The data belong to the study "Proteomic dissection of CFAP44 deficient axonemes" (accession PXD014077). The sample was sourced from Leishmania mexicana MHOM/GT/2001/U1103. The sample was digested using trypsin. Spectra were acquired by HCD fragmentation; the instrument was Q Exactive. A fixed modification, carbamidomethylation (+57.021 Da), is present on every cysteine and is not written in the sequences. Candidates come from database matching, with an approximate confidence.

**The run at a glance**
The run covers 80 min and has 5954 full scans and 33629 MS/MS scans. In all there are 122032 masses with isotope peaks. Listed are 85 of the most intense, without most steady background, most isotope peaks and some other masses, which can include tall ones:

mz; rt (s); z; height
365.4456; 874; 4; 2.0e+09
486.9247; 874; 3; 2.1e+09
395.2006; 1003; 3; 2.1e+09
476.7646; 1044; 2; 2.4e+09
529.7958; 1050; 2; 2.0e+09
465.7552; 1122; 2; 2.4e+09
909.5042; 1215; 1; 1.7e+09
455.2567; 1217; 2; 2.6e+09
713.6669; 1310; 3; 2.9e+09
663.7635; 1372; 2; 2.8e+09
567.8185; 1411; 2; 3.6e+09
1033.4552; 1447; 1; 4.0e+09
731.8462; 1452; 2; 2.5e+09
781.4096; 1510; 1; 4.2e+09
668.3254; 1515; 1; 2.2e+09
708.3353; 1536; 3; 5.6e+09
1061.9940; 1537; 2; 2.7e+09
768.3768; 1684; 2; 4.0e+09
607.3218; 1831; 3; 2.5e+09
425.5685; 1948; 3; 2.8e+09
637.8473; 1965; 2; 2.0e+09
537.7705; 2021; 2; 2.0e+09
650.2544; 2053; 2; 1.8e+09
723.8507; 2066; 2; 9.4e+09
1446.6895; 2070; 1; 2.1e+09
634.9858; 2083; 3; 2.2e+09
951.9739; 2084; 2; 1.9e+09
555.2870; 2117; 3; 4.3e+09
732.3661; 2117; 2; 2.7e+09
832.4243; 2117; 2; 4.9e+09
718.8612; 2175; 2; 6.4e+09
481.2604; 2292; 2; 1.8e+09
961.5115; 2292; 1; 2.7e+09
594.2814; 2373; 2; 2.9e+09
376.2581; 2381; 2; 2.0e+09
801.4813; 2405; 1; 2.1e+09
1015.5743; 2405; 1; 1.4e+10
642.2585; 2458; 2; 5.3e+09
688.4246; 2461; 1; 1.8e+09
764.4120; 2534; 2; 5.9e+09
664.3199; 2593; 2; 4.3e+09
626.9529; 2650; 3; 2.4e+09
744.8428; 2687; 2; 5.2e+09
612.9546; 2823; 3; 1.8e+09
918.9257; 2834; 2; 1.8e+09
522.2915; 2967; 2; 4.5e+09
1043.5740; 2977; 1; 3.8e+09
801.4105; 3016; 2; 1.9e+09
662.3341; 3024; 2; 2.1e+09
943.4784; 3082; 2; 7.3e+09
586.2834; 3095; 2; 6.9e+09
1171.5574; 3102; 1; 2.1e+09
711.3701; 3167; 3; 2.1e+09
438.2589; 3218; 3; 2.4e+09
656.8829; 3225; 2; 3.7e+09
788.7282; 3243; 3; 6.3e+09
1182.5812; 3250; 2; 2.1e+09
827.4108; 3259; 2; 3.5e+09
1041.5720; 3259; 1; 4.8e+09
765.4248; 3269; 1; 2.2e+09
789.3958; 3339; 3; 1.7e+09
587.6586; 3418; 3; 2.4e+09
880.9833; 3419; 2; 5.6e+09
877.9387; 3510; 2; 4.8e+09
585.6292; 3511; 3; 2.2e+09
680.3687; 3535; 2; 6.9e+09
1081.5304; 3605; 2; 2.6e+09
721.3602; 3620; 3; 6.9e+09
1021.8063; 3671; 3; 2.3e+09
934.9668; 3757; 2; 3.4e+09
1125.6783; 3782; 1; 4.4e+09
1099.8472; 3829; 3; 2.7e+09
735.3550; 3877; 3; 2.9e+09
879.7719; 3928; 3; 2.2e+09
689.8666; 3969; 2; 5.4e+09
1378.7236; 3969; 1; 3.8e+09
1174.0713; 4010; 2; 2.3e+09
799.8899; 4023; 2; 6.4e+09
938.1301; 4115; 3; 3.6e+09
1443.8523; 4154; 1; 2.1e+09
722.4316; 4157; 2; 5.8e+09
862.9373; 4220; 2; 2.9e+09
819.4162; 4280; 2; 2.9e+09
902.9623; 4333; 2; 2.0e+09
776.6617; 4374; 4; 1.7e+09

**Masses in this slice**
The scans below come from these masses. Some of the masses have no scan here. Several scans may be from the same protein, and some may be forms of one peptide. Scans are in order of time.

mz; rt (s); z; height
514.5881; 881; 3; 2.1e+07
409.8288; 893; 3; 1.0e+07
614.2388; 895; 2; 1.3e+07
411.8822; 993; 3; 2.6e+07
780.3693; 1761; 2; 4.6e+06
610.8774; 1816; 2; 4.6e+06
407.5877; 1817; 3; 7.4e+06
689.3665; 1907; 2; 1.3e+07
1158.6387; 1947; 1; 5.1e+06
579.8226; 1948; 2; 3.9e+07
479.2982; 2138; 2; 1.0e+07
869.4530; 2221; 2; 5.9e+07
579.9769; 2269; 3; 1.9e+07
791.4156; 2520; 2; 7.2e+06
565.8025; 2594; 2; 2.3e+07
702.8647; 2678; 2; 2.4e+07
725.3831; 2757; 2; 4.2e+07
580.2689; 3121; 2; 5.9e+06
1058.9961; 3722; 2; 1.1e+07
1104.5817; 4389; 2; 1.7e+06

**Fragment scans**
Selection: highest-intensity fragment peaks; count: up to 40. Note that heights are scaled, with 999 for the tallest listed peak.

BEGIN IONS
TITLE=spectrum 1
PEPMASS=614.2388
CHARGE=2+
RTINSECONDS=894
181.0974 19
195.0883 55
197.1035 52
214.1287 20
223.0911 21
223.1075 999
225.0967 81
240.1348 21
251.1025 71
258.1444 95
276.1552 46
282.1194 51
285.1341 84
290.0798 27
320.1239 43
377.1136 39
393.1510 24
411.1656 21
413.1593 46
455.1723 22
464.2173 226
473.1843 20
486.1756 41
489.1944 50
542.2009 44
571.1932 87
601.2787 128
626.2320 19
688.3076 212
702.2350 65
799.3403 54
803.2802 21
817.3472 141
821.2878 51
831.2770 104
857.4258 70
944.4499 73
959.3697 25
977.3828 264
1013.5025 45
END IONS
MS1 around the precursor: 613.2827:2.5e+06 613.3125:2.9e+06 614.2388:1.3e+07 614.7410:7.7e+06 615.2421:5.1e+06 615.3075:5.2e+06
Peptide matches:
#1 SYCESHGMEK [probable]
Source protein: Mitochondrial carrier protein (LMXM_34_1460, E9B625)
Annotation: 195.0883: internal HG | 197.1035: internal SH-CO | 223.1075: a2 | 225.0967: internal SH | 251.1025: b2 | 258.1444: y2-H2O | 276.1552: y2 | 282.1194: internal SHG | 290.0798: internal CE | 377.1136: internal CES | 413.1593: internal SHGM | 455.1723: internal HGME | 464.2173: y4 | 489.1944: y8(2+) | 601.2787: y5 | 688.3076: y6 | 799.3403: y7-H2O | 803.2802: b7-H2O | 817.3472: y7 | 821.2878: b7 | 959.3697: y8-H2O | 977.3828: y8

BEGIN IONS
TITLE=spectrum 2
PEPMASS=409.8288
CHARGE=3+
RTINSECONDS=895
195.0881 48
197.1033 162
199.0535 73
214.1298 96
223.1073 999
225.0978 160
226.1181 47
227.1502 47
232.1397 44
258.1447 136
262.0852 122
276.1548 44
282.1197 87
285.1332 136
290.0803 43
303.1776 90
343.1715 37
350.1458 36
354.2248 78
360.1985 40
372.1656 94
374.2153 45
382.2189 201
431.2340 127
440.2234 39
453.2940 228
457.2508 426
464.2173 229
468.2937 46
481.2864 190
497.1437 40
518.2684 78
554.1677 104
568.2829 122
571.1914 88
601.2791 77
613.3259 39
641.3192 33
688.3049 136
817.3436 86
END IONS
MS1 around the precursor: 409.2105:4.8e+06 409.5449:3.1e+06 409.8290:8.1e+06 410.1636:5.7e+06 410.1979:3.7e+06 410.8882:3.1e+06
The same neutral mass as scan 1, in a different charge state and at about the same time. Recurring here: that scan's y2, y4, y5, y6 and y7.
Peptide matches:
#1 SYCESHGMEK [secure]
Source protein: Mitochondrial carrier protein (LMXM_34_1460, E9B625)
Annotation: 223.1073: a2 | 258.1447: y2-H2O | 276.1548: y2 | 282.1197: internal SHG | 464.2173: y4 | 601.2791: y5 | 688.3049: y6 | 817.3436: y7

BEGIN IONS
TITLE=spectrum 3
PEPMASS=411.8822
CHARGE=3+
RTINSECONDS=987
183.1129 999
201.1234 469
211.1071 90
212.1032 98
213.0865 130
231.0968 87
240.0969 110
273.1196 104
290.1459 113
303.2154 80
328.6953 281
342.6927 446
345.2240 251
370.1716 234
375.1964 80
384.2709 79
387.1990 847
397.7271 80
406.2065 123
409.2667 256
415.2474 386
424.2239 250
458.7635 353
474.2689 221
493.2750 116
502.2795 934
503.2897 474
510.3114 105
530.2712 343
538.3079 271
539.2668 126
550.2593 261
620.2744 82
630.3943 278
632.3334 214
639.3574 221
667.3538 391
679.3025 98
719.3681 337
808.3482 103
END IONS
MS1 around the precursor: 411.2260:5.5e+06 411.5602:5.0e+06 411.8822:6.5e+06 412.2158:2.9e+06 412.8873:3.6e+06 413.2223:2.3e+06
Peptide matches: no confident match

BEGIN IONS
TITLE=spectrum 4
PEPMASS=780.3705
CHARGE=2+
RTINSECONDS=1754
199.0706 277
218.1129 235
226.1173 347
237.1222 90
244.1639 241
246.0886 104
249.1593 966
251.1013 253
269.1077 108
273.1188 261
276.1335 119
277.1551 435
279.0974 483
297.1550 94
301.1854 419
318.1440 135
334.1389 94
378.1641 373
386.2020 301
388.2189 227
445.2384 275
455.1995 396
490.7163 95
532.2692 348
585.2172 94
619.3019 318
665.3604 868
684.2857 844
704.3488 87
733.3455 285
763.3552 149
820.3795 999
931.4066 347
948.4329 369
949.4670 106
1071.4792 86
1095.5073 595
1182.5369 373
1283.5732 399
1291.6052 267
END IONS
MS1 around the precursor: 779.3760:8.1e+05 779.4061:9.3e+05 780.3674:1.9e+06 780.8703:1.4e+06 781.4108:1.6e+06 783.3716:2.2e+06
Peptide matches:
#1 IYTSFQSNSSGSGPK [secure]
Source protein: Cytoplasmic dynein 2 light intermediate chain 1 (LMXM_31_3230, E9B3A6)
Annotation: 244.1639: y2 | 249.1593: a2 | 276.1335: internal FQ | 277.1551: b2 | 301.1854: y3 | 388.2189: y4 | 445.2384: y5 | 532.2692: y6 | 619.3019: y7 | 733.3455: y8 | 820.3795: y9 | 931.4066: y10-NH3 | 948.4329: y10 | 1095.5073: y11 | 1182.5369: y12 | 1283.5732: y13

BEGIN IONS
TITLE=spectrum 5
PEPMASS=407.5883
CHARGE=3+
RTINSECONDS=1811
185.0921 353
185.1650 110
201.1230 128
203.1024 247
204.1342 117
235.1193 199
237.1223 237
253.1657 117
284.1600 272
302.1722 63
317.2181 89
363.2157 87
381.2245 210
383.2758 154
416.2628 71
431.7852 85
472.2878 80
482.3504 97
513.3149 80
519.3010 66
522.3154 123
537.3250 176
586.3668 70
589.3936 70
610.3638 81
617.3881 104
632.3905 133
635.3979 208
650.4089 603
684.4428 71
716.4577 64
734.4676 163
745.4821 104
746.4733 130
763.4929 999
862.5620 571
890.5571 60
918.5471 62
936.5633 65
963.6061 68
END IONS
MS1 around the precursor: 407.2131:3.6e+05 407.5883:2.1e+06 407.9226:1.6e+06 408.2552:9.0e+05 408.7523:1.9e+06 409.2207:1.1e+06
Peptide matches:
#1 GVTTVLLRPHK [secure]
Source protein: Mitochondrial carrier protein (LMXM_34_1460, E9B625)
Annotation: 185.0921: internal TT-H2O | 201.1230: internal VT | 203.1024: internal TT | 235.1193: internal PH | 284.1600: internal VTT-H2O | 302.1722: internal VTT | 363.2157: y3-H2O | 381.2245: y3 | 383.2758: internal LLR | 431.7852: y7(2+) | 537.3250: y4 | 650.4089: y5 | 746.4733: y6-NH3 | 763.4929: y6 | 862.5620: y7 | 963.6061: y8

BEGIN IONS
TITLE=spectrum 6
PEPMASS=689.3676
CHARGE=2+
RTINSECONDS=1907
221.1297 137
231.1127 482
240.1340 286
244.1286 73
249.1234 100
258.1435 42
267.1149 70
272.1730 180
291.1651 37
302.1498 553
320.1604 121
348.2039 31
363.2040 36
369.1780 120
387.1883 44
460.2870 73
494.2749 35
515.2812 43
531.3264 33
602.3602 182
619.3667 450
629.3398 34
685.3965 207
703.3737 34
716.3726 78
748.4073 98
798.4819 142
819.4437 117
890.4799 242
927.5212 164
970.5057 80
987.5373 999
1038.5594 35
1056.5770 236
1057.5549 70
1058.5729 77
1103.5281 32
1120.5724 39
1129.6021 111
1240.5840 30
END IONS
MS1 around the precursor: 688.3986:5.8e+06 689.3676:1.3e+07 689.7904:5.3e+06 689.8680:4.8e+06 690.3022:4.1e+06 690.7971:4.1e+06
Peptide matches:
#1 FTAAPAAEPLHPR [secure]
Source protein: Aldehyde dehydrogenase (LMXM_29_2900, E9B163)
Annotation: 221.1297: a2 | 231.1127: b2-H2O | 240.1340: internal AAP | 244.1286: internal TAA | 249.1234: b2 | 272.1730: y2 | 302.1498: b3-H2O | 320.1604: b3 | 348.2039: internal PLH | 369.1780: internal PAAE | 494.2749: y9(2+) | 619.3667: y5 | 748.4073: y6 | 819.4437: y7 | 890.4799: y8 | 970.5057: y9-NH3 | 987.5373: y9 | 1058.5729: y10 | 1129.6021: y11

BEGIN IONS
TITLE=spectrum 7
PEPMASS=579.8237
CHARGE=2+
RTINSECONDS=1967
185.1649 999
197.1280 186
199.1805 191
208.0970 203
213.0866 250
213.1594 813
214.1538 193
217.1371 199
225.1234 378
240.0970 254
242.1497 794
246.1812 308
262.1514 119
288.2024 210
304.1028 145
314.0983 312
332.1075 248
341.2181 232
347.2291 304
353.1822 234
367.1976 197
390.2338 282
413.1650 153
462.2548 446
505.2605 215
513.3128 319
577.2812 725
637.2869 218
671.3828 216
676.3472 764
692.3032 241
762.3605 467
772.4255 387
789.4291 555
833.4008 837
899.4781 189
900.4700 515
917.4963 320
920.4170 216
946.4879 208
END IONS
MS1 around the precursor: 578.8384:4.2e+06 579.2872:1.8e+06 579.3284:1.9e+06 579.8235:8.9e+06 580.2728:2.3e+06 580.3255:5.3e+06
Peptide matches:
#1 IQQLVDDTVK [secure]
Source protein: Aldehyde dehydrogenase (LMXM_29_2900, E9B163)
Annotation: 214.1538: a2 | 225.1234: b2-NH3 | 242.1497: b2 | 246.1812: y2 | 314.0983: internal DDT-H2O | 332.1075: internal DDT | 341.2181: internal QLV | 347.2291: y3 | 353.1822: b3-NH3 | 462.2548: y4 | 577.2812: y5 | 676.3472: y6 | 789.4291: y7 | 899.4781: y8-H2O | 900.4700: y8-NH3 | 917.4963: y8
Likely also present: VLIAGAEDGSVK, charge 2, m/z 579.82; its peaks: 213.1594: b2 | 390.2338: y4 | 505.2605: y5 | 762.3605: y8 | 833.4008: y9 | 946.4879: y10

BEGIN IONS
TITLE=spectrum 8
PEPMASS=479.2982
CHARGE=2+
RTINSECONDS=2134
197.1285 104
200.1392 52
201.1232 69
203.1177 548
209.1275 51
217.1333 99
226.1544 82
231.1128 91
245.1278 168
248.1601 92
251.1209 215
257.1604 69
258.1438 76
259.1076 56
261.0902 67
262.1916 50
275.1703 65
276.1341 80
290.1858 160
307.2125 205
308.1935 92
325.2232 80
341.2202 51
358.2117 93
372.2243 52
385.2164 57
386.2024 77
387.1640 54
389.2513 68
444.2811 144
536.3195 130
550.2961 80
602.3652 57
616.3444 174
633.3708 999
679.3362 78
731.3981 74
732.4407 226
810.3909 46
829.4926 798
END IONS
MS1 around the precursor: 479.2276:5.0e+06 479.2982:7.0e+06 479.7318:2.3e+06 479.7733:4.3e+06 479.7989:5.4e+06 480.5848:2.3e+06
Peptide matches:
#1 KPVPFLTR [secure]
Source protein: Mitochondrial carrier protein (LMXM_34_1460, E9B625)
Annotation: 197.1285: internal PV | 209.1275: b2-NH3 | 217.1333: internal PF-CO | 226.1544: b2 | 245.1278: internal PF | 307.2125: b3-H2O | 308.1935: b3-NH3 | 325.2232: b3 | 358.2117: y6-NH3(2+) | 372.2243: y3-NH3 | 389.2513: y3 | 536.3195: y4 | 616.3444: y5-NH3 | 633.3708: y5 | 732.4407: y6 | 829.4926: y7

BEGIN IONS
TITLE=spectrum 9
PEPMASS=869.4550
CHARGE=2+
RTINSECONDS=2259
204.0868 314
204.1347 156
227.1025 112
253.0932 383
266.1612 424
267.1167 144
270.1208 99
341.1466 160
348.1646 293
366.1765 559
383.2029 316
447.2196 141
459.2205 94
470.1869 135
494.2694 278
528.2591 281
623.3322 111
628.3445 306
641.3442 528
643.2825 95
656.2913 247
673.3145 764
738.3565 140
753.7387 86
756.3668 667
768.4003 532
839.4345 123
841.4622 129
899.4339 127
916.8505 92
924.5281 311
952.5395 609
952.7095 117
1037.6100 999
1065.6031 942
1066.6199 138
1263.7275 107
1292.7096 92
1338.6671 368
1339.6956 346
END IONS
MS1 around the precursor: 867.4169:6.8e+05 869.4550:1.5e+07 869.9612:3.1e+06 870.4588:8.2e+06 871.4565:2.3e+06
Peptide matches:
#1 RLPQASDAILPENEGK [probable]
Source protein: Mitochondrial carrier protein (LMXM_34_1460, E9B625)
Annotation: 204.1347: y2 | 341.1466: internal PEN | 447.2196: y4 | 470.1869: internal PENE | 656.2913: y6-NH3 | 673.3145: y6 | 768.4003: b7 | 839.4345: b8 | 1037.6100: a10 | 1065.6031: b10

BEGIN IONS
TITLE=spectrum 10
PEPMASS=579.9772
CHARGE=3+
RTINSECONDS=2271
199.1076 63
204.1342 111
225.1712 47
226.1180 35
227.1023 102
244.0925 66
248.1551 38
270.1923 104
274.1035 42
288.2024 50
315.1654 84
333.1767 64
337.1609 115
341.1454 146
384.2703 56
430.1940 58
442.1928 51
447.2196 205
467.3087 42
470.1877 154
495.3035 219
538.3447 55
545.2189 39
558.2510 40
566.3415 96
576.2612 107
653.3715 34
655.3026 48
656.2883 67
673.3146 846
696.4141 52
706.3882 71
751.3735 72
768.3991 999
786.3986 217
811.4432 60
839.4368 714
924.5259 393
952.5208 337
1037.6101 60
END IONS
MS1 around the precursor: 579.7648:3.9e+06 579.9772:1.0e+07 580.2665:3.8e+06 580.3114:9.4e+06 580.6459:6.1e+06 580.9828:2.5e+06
The same neutral mass as scan 9, at another charge and at about the same time. Shared peaks include that scan's b7, b8, y2, y4 and y6.
Peptide matches:
#1 RLPQASDAILPENEGK [secure]
Source protein: Mitochondrial carrier protein (LMXM_34_1460, E9B625)
Annotation: 199.1076: internal PE-CO | 204.1342: y2 | 226.1180: internal PQ | 227.1023: internal PE | 244.0925: internal EN | 248.1551: b4(2+) | 270.1923: b2 | 274.1035: internal ASD | 315.1654: y3-H2O | 333.1767: y3 | 337.1609: y6(2+) | 341.1454: internal PEN | 430.1940: y4-NH3 | 447.2196: y4 | 467.3087: a4 | 470.1877: internal PENE | 495.3035: b4 | 538.3447: a5 | 558.2510: y5-H2O | 566.3415: b5 | 576.2612: y5 | 653.3715: b6 | 655.3026: y6-H2O | 656.2883: y6-NH3 | 673.3146: y6 | 751.3735: b7-NH3 | 768.3991: b7 | 786.3986: y7 | 811.4432: a8 | 839.4368: b8 | 924.5259: a9 | 952.5208: b9

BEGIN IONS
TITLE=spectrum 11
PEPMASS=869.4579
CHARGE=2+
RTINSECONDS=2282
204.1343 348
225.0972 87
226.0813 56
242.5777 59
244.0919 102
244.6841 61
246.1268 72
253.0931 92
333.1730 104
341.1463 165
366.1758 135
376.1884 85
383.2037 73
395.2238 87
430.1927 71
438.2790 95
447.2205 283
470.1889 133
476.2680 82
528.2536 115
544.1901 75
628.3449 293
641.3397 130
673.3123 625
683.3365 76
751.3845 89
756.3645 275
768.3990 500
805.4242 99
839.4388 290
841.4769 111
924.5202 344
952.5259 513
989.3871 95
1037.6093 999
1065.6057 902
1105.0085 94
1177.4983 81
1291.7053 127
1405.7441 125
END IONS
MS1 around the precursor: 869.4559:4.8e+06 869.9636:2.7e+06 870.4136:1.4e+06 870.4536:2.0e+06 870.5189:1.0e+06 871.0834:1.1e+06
Same precursor as scan 9 and at about the same time. Recurring here: that scan's b7, b8, b10, y2, y4 and y6.
Peptide matches:
#1 RLPQASDAILPENEGK [probable]
Source protein: Mitochondrial carrier protein (LMXM_34_1460, E9B625)
Annotation: 204.1343: y2 | 226.0813: internal EN-H2O | 244.0919: internal EN | 333.1730: y3 | 341.1463: internal PEN | 430.1927: y4-NH3 | 447.2205: y4 | 470.1889: internal PENE | 673.3123: y6 | 768.3990: b7 | 839.4388: b8 | 924.5202: a9 | 952.5259: b9 | 1037.6093: a10 | 1065.6057: b10 | 1291.7053: b12 | 1405.7441: b13

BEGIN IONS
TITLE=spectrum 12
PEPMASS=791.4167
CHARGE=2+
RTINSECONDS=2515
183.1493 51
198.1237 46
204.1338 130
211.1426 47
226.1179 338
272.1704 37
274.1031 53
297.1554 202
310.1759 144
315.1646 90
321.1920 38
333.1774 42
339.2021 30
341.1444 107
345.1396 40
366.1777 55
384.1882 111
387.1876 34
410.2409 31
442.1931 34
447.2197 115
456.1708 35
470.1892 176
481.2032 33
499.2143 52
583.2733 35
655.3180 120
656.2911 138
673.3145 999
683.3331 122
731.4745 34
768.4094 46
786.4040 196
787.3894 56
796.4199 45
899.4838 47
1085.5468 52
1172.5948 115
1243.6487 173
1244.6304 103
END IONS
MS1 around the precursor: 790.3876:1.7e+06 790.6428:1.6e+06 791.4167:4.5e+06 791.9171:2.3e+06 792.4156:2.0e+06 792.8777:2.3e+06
Compared with scan 9, the neutral mass is about 156.08 Da lighter. The peaks in common include that scan's y2, y4 and y6.
Peptide matches:
#1 LPQASDAILPENEGK [probable]
Source protein: Mitochondrial carrier protein (LMXM_34_1460, E9B625)
Annotation: 183.1493: a2 | 198.1237: internal PQ-CO | 204.1338: y2 | 211.1426: b2 | 226.1179: internal PQ | 274.1031: internal ASD | 297.1554: internal PQA | 315.1646: y3-H2O | 321.1920: b3-H2O | 333.1774: y3 | 339.2021: b3 | 341.1444: internal PEN | 345.1396: internal ASDA | 384.1882: internal PQAS | 387.1876: internal SDAI | 410.2409: b4 | 447.2197: y4 | 470.1892: internal PENE | 499.2143: internal PQASD | 656.2911: y6-NH3 | 673.3145: y6 | 683.3331: b7 | 786.4040: y7 | 796.4199: b8 | 899.4838: y8 | 1085.5468: y10

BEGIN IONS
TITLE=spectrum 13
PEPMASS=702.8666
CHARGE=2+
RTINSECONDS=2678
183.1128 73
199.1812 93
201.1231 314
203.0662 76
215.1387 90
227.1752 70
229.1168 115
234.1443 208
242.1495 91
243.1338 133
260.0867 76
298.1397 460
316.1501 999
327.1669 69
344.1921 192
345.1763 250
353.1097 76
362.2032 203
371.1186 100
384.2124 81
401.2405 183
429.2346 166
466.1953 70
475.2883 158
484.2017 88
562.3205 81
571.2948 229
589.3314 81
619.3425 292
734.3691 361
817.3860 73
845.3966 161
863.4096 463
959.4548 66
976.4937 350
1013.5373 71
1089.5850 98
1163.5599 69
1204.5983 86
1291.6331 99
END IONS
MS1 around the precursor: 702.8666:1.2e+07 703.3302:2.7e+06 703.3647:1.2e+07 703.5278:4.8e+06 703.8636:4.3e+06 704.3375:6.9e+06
Peptide matches:
#1 ISDLLEDGSLQSK [secure]
Source protein: Translocon-associated protein subunit beta (LMXM_29_3150, E9B189)
Annotation: 183.1128: b2-H2O | 199.1812: internal LL-CO | 201.1231: b2 | 203.0662: internal SD | 215.1387: internal LE-CO | 227.1752: internal LL | 229.1168: internal DL | 234.1443: y2 | 242.1495: internal LQ | 243.1338: internal LE | 260.0867: internal DGS | 298.1397: b3-H2O | 316.1501: b3 | 344.1921: y3-H2O | 345.1763: y3-NH3 | 362.2032: y3 | 401.2405: a4 | 429.2346: b4 | 475.2883: y4 | 562.3205: y5 | 619.3425: y6 | 734.3691: y7 | 845.3966: y8-H2O | 863.4096: y8 | 976.4937: y9 | 1089.5850: y10 | 1204.5983: y11 | 1291.6331: y12

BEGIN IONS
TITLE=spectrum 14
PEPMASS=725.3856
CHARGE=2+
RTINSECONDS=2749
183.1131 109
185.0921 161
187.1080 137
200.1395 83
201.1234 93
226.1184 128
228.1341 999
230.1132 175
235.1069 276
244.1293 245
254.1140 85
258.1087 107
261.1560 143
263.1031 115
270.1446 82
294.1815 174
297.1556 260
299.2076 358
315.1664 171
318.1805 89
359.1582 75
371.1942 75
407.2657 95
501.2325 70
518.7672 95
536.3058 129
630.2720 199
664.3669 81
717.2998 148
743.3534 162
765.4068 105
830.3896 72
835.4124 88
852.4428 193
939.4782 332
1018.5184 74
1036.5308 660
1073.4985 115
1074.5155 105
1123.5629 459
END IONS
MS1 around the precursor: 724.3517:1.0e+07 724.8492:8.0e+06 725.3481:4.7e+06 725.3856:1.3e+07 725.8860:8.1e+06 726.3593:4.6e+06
Peptide matches:
#1 VAGVSPSSTQELFK [secure]
Source protein: Mitochondrial carrier protein (LMXM_34_1460, E9B625)
Annotation: 185.0921: internal SP | 187.1080: internal VS | 200.1395: a3 | 226.1184: internal GVS-H2O | 228.1341: b3 | 230.1132: internal TQ | 244.1293: internal GVS | 258.1087: internal QE | 294.1815: y2 | 315.1664: internal AGVS | 359.1582: internal TQE | 371.1942: internal QEL | 407.2657: y3 | 501.2325: internal PSSTQ | 518.7672: y9(2+) | 536.3058: y4 | 630.2720: internal PSSTQE | 664.3669: y5 | 765.4068: y6 | 835.4124: y7-NH3 | 852.4428: y7 | 939.4782: y8 | 1018.5184: y9-H2O | 1036.5308: y9 | 1123.5629: y10

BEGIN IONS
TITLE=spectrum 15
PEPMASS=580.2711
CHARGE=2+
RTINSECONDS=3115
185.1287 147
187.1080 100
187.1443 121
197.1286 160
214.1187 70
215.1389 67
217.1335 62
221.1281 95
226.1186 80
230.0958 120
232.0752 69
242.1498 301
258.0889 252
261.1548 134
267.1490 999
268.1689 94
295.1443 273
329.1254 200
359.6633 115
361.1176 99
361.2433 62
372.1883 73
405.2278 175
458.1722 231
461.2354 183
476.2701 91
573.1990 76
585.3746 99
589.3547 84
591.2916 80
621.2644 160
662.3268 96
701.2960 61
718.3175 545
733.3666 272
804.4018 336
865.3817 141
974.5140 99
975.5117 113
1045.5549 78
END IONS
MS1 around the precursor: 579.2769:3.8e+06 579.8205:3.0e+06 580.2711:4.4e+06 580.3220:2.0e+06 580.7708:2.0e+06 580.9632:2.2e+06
Peptide matches:
#1 FFFPCAENK [probable]
Source protein: Mitochondrial carrier protein (LMXM_34_1460, E9B625)
Annotation: 230.0958: internal PC-CO | 232.0752: internal CA | 258.0889: internal PC | 261.1548: y2 | 267.1490: a2 | 295.1443: b2 | 329.1254: internal PCA | 359.6633: y6(2+) | 361.1176: internal CAE | 372.1883: y3-H2O | 458.1722: internal PCAE | 461.2354: y4 | 621.2644: y5 | 701.2960: y6-NH3 | 718.3175: y6 | 865.3817: y7

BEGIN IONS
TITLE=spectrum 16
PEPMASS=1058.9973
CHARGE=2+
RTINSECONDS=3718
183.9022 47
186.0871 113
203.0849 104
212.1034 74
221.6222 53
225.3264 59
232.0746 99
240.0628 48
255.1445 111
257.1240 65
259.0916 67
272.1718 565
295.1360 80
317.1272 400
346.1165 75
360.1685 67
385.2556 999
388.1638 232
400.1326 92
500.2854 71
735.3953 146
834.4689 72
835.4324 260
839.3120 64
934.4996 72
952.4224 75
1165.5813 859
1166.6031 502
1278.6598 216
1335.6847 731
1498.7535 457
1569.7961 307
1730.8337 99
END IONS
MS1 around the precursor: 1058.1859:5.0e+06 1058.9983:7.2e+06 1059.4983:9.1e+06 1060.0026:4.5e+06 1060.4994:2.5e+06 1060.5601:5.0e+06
Peptide matches:
#1 MANACAYGLGSSVFSTDIPR [secure]
Source protein: Aldehyde dehydrogenase (LMXM_29_2900, E9B163)
Annotation: 186.0871: internal AN | 203.0849: b2 | 232.0746: internal AC | 255.1445: y2-NH3 | 257.1240: internal ANA | 272.1718: y2 | 317.1272: b3 | 346.1165: internal NAC | 360.1685: a4 | 385.2556: y3 | 388.1638: b4 | 500.2854: y4 | 835.4324: y7 | 839.3120: b8 | 934.4996: y8 | 1165.5813: y11 | 1278.6598: y12 | 1335.6847: y13 | 1498.7535: y14 | 1569.7961: y15

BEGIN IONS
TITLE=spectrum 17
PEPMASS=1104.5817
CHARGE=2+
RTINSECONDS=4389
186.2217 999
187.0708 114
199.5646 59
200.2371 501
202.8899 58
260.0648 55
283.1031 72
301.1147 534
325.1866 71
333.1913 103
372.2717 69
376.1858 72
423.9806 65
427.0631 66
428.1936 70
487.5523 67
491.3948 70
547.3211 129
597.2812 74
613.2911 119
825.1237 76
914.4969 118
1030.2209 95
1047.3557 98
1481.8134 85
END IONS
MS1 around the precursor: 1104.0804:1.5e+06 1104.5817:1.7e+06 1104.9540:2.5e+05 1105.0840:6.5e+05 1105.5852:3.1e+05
Peptide matches:
#1 DANLAAGIVSGVMNTVFTIWK with an M+1 precursor [probable]
Source protein: Mitochondrial carrier protein (LMXM_34_1460, E9B625)
Annotation: 187.0708: b2 | 283.1031: b3-H2O | 301.1147: b3 | 333.1913: y2 | 547.3211: y4 | 613.2911: b7

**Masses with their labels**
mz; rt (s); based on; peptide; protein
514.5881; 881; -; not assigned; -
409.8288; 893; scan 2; SYCESHGMEK; Mitochondrial carrier protein (E9B625)
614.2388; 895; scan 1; SYCESHGMEK; Mitochondrial carrier protein (E9B625)
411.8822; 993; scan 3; not assigned; -
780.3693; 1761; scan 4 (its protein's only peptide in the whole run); IYTSFQSNSSGSGPK; Cytoplasmic dynein 2 light intermediate chain 1 (E9B3A6) (rests on one peptide)
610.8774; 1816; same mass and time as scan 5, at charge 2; GVTTVLLRPHK; Mitochondrial carrier protein (E9B625)
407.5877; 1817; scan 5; GVTTVLLRPHK; Mitochondrial carrier protein (E9B625)
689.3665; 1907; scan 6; FTAAPAAEPLHPR; Aldehyde dehydrogenase (E9B163)
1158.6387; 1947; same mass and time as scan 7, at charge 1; IQQLVDDTVK; Aldehyde dehydrogenase (E9B163)
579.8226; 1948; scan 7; IQQLVDDTVK; Aldehyde dehydrogenase (E9B163)
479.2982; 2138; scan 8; KPVPFLTR; Mitochondrial carrier protein (E9B625)
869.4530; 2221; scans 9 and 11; RLPQASDAILPENEGK; Mitochondrial carrier protein (E9B625)
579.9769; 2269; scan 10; RLPQASDAILPENEGK; Mitochondrial carrier protein (E9B625)
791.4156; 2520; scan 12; LPQASDAILPENEGK; Mitochondrial carrier protein (E9B625)
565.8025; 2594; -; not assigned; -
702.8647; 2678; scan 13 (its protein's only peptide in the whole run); ISDLLEDGSLQSK; Translocon-associated protein subunit beta (E9B189) (rests on one peptide)
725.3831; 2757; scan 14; VAGVSPSSTQELFK; Mitochondrial carrier protein (E9B625)
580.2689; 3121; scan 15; FFFPCAENK; Mitochondrial carrier protein (E9B625)
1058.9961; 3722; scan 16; MANACAYGLGSSVFSTDIPR; Aldehyde dehydrogenase (E9B163)
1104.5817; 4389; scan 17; DANLAAGIVSGVMNTVFTIWK with an M+1 precursor; Mitochondrial carrier protein (E9B625)

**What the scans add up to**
- Scans 1, 2, 5, 8, 9, 10, 11, 12, 14, 15 and 17: 8 peptides of Mitochondrial carrier protein (LMXM_34_1460, E9B625). These scans cover residues 70-103, 127-157, 178-185 and 219-234 of its 329 residues.
- Scans 6, 7 and 16: 3 peptides of Aldehyde dehydrogenase (LMXM_29_2900, E9B163). These scans cover residues 47-59, 384-393 and 448-467 of its 585 residues.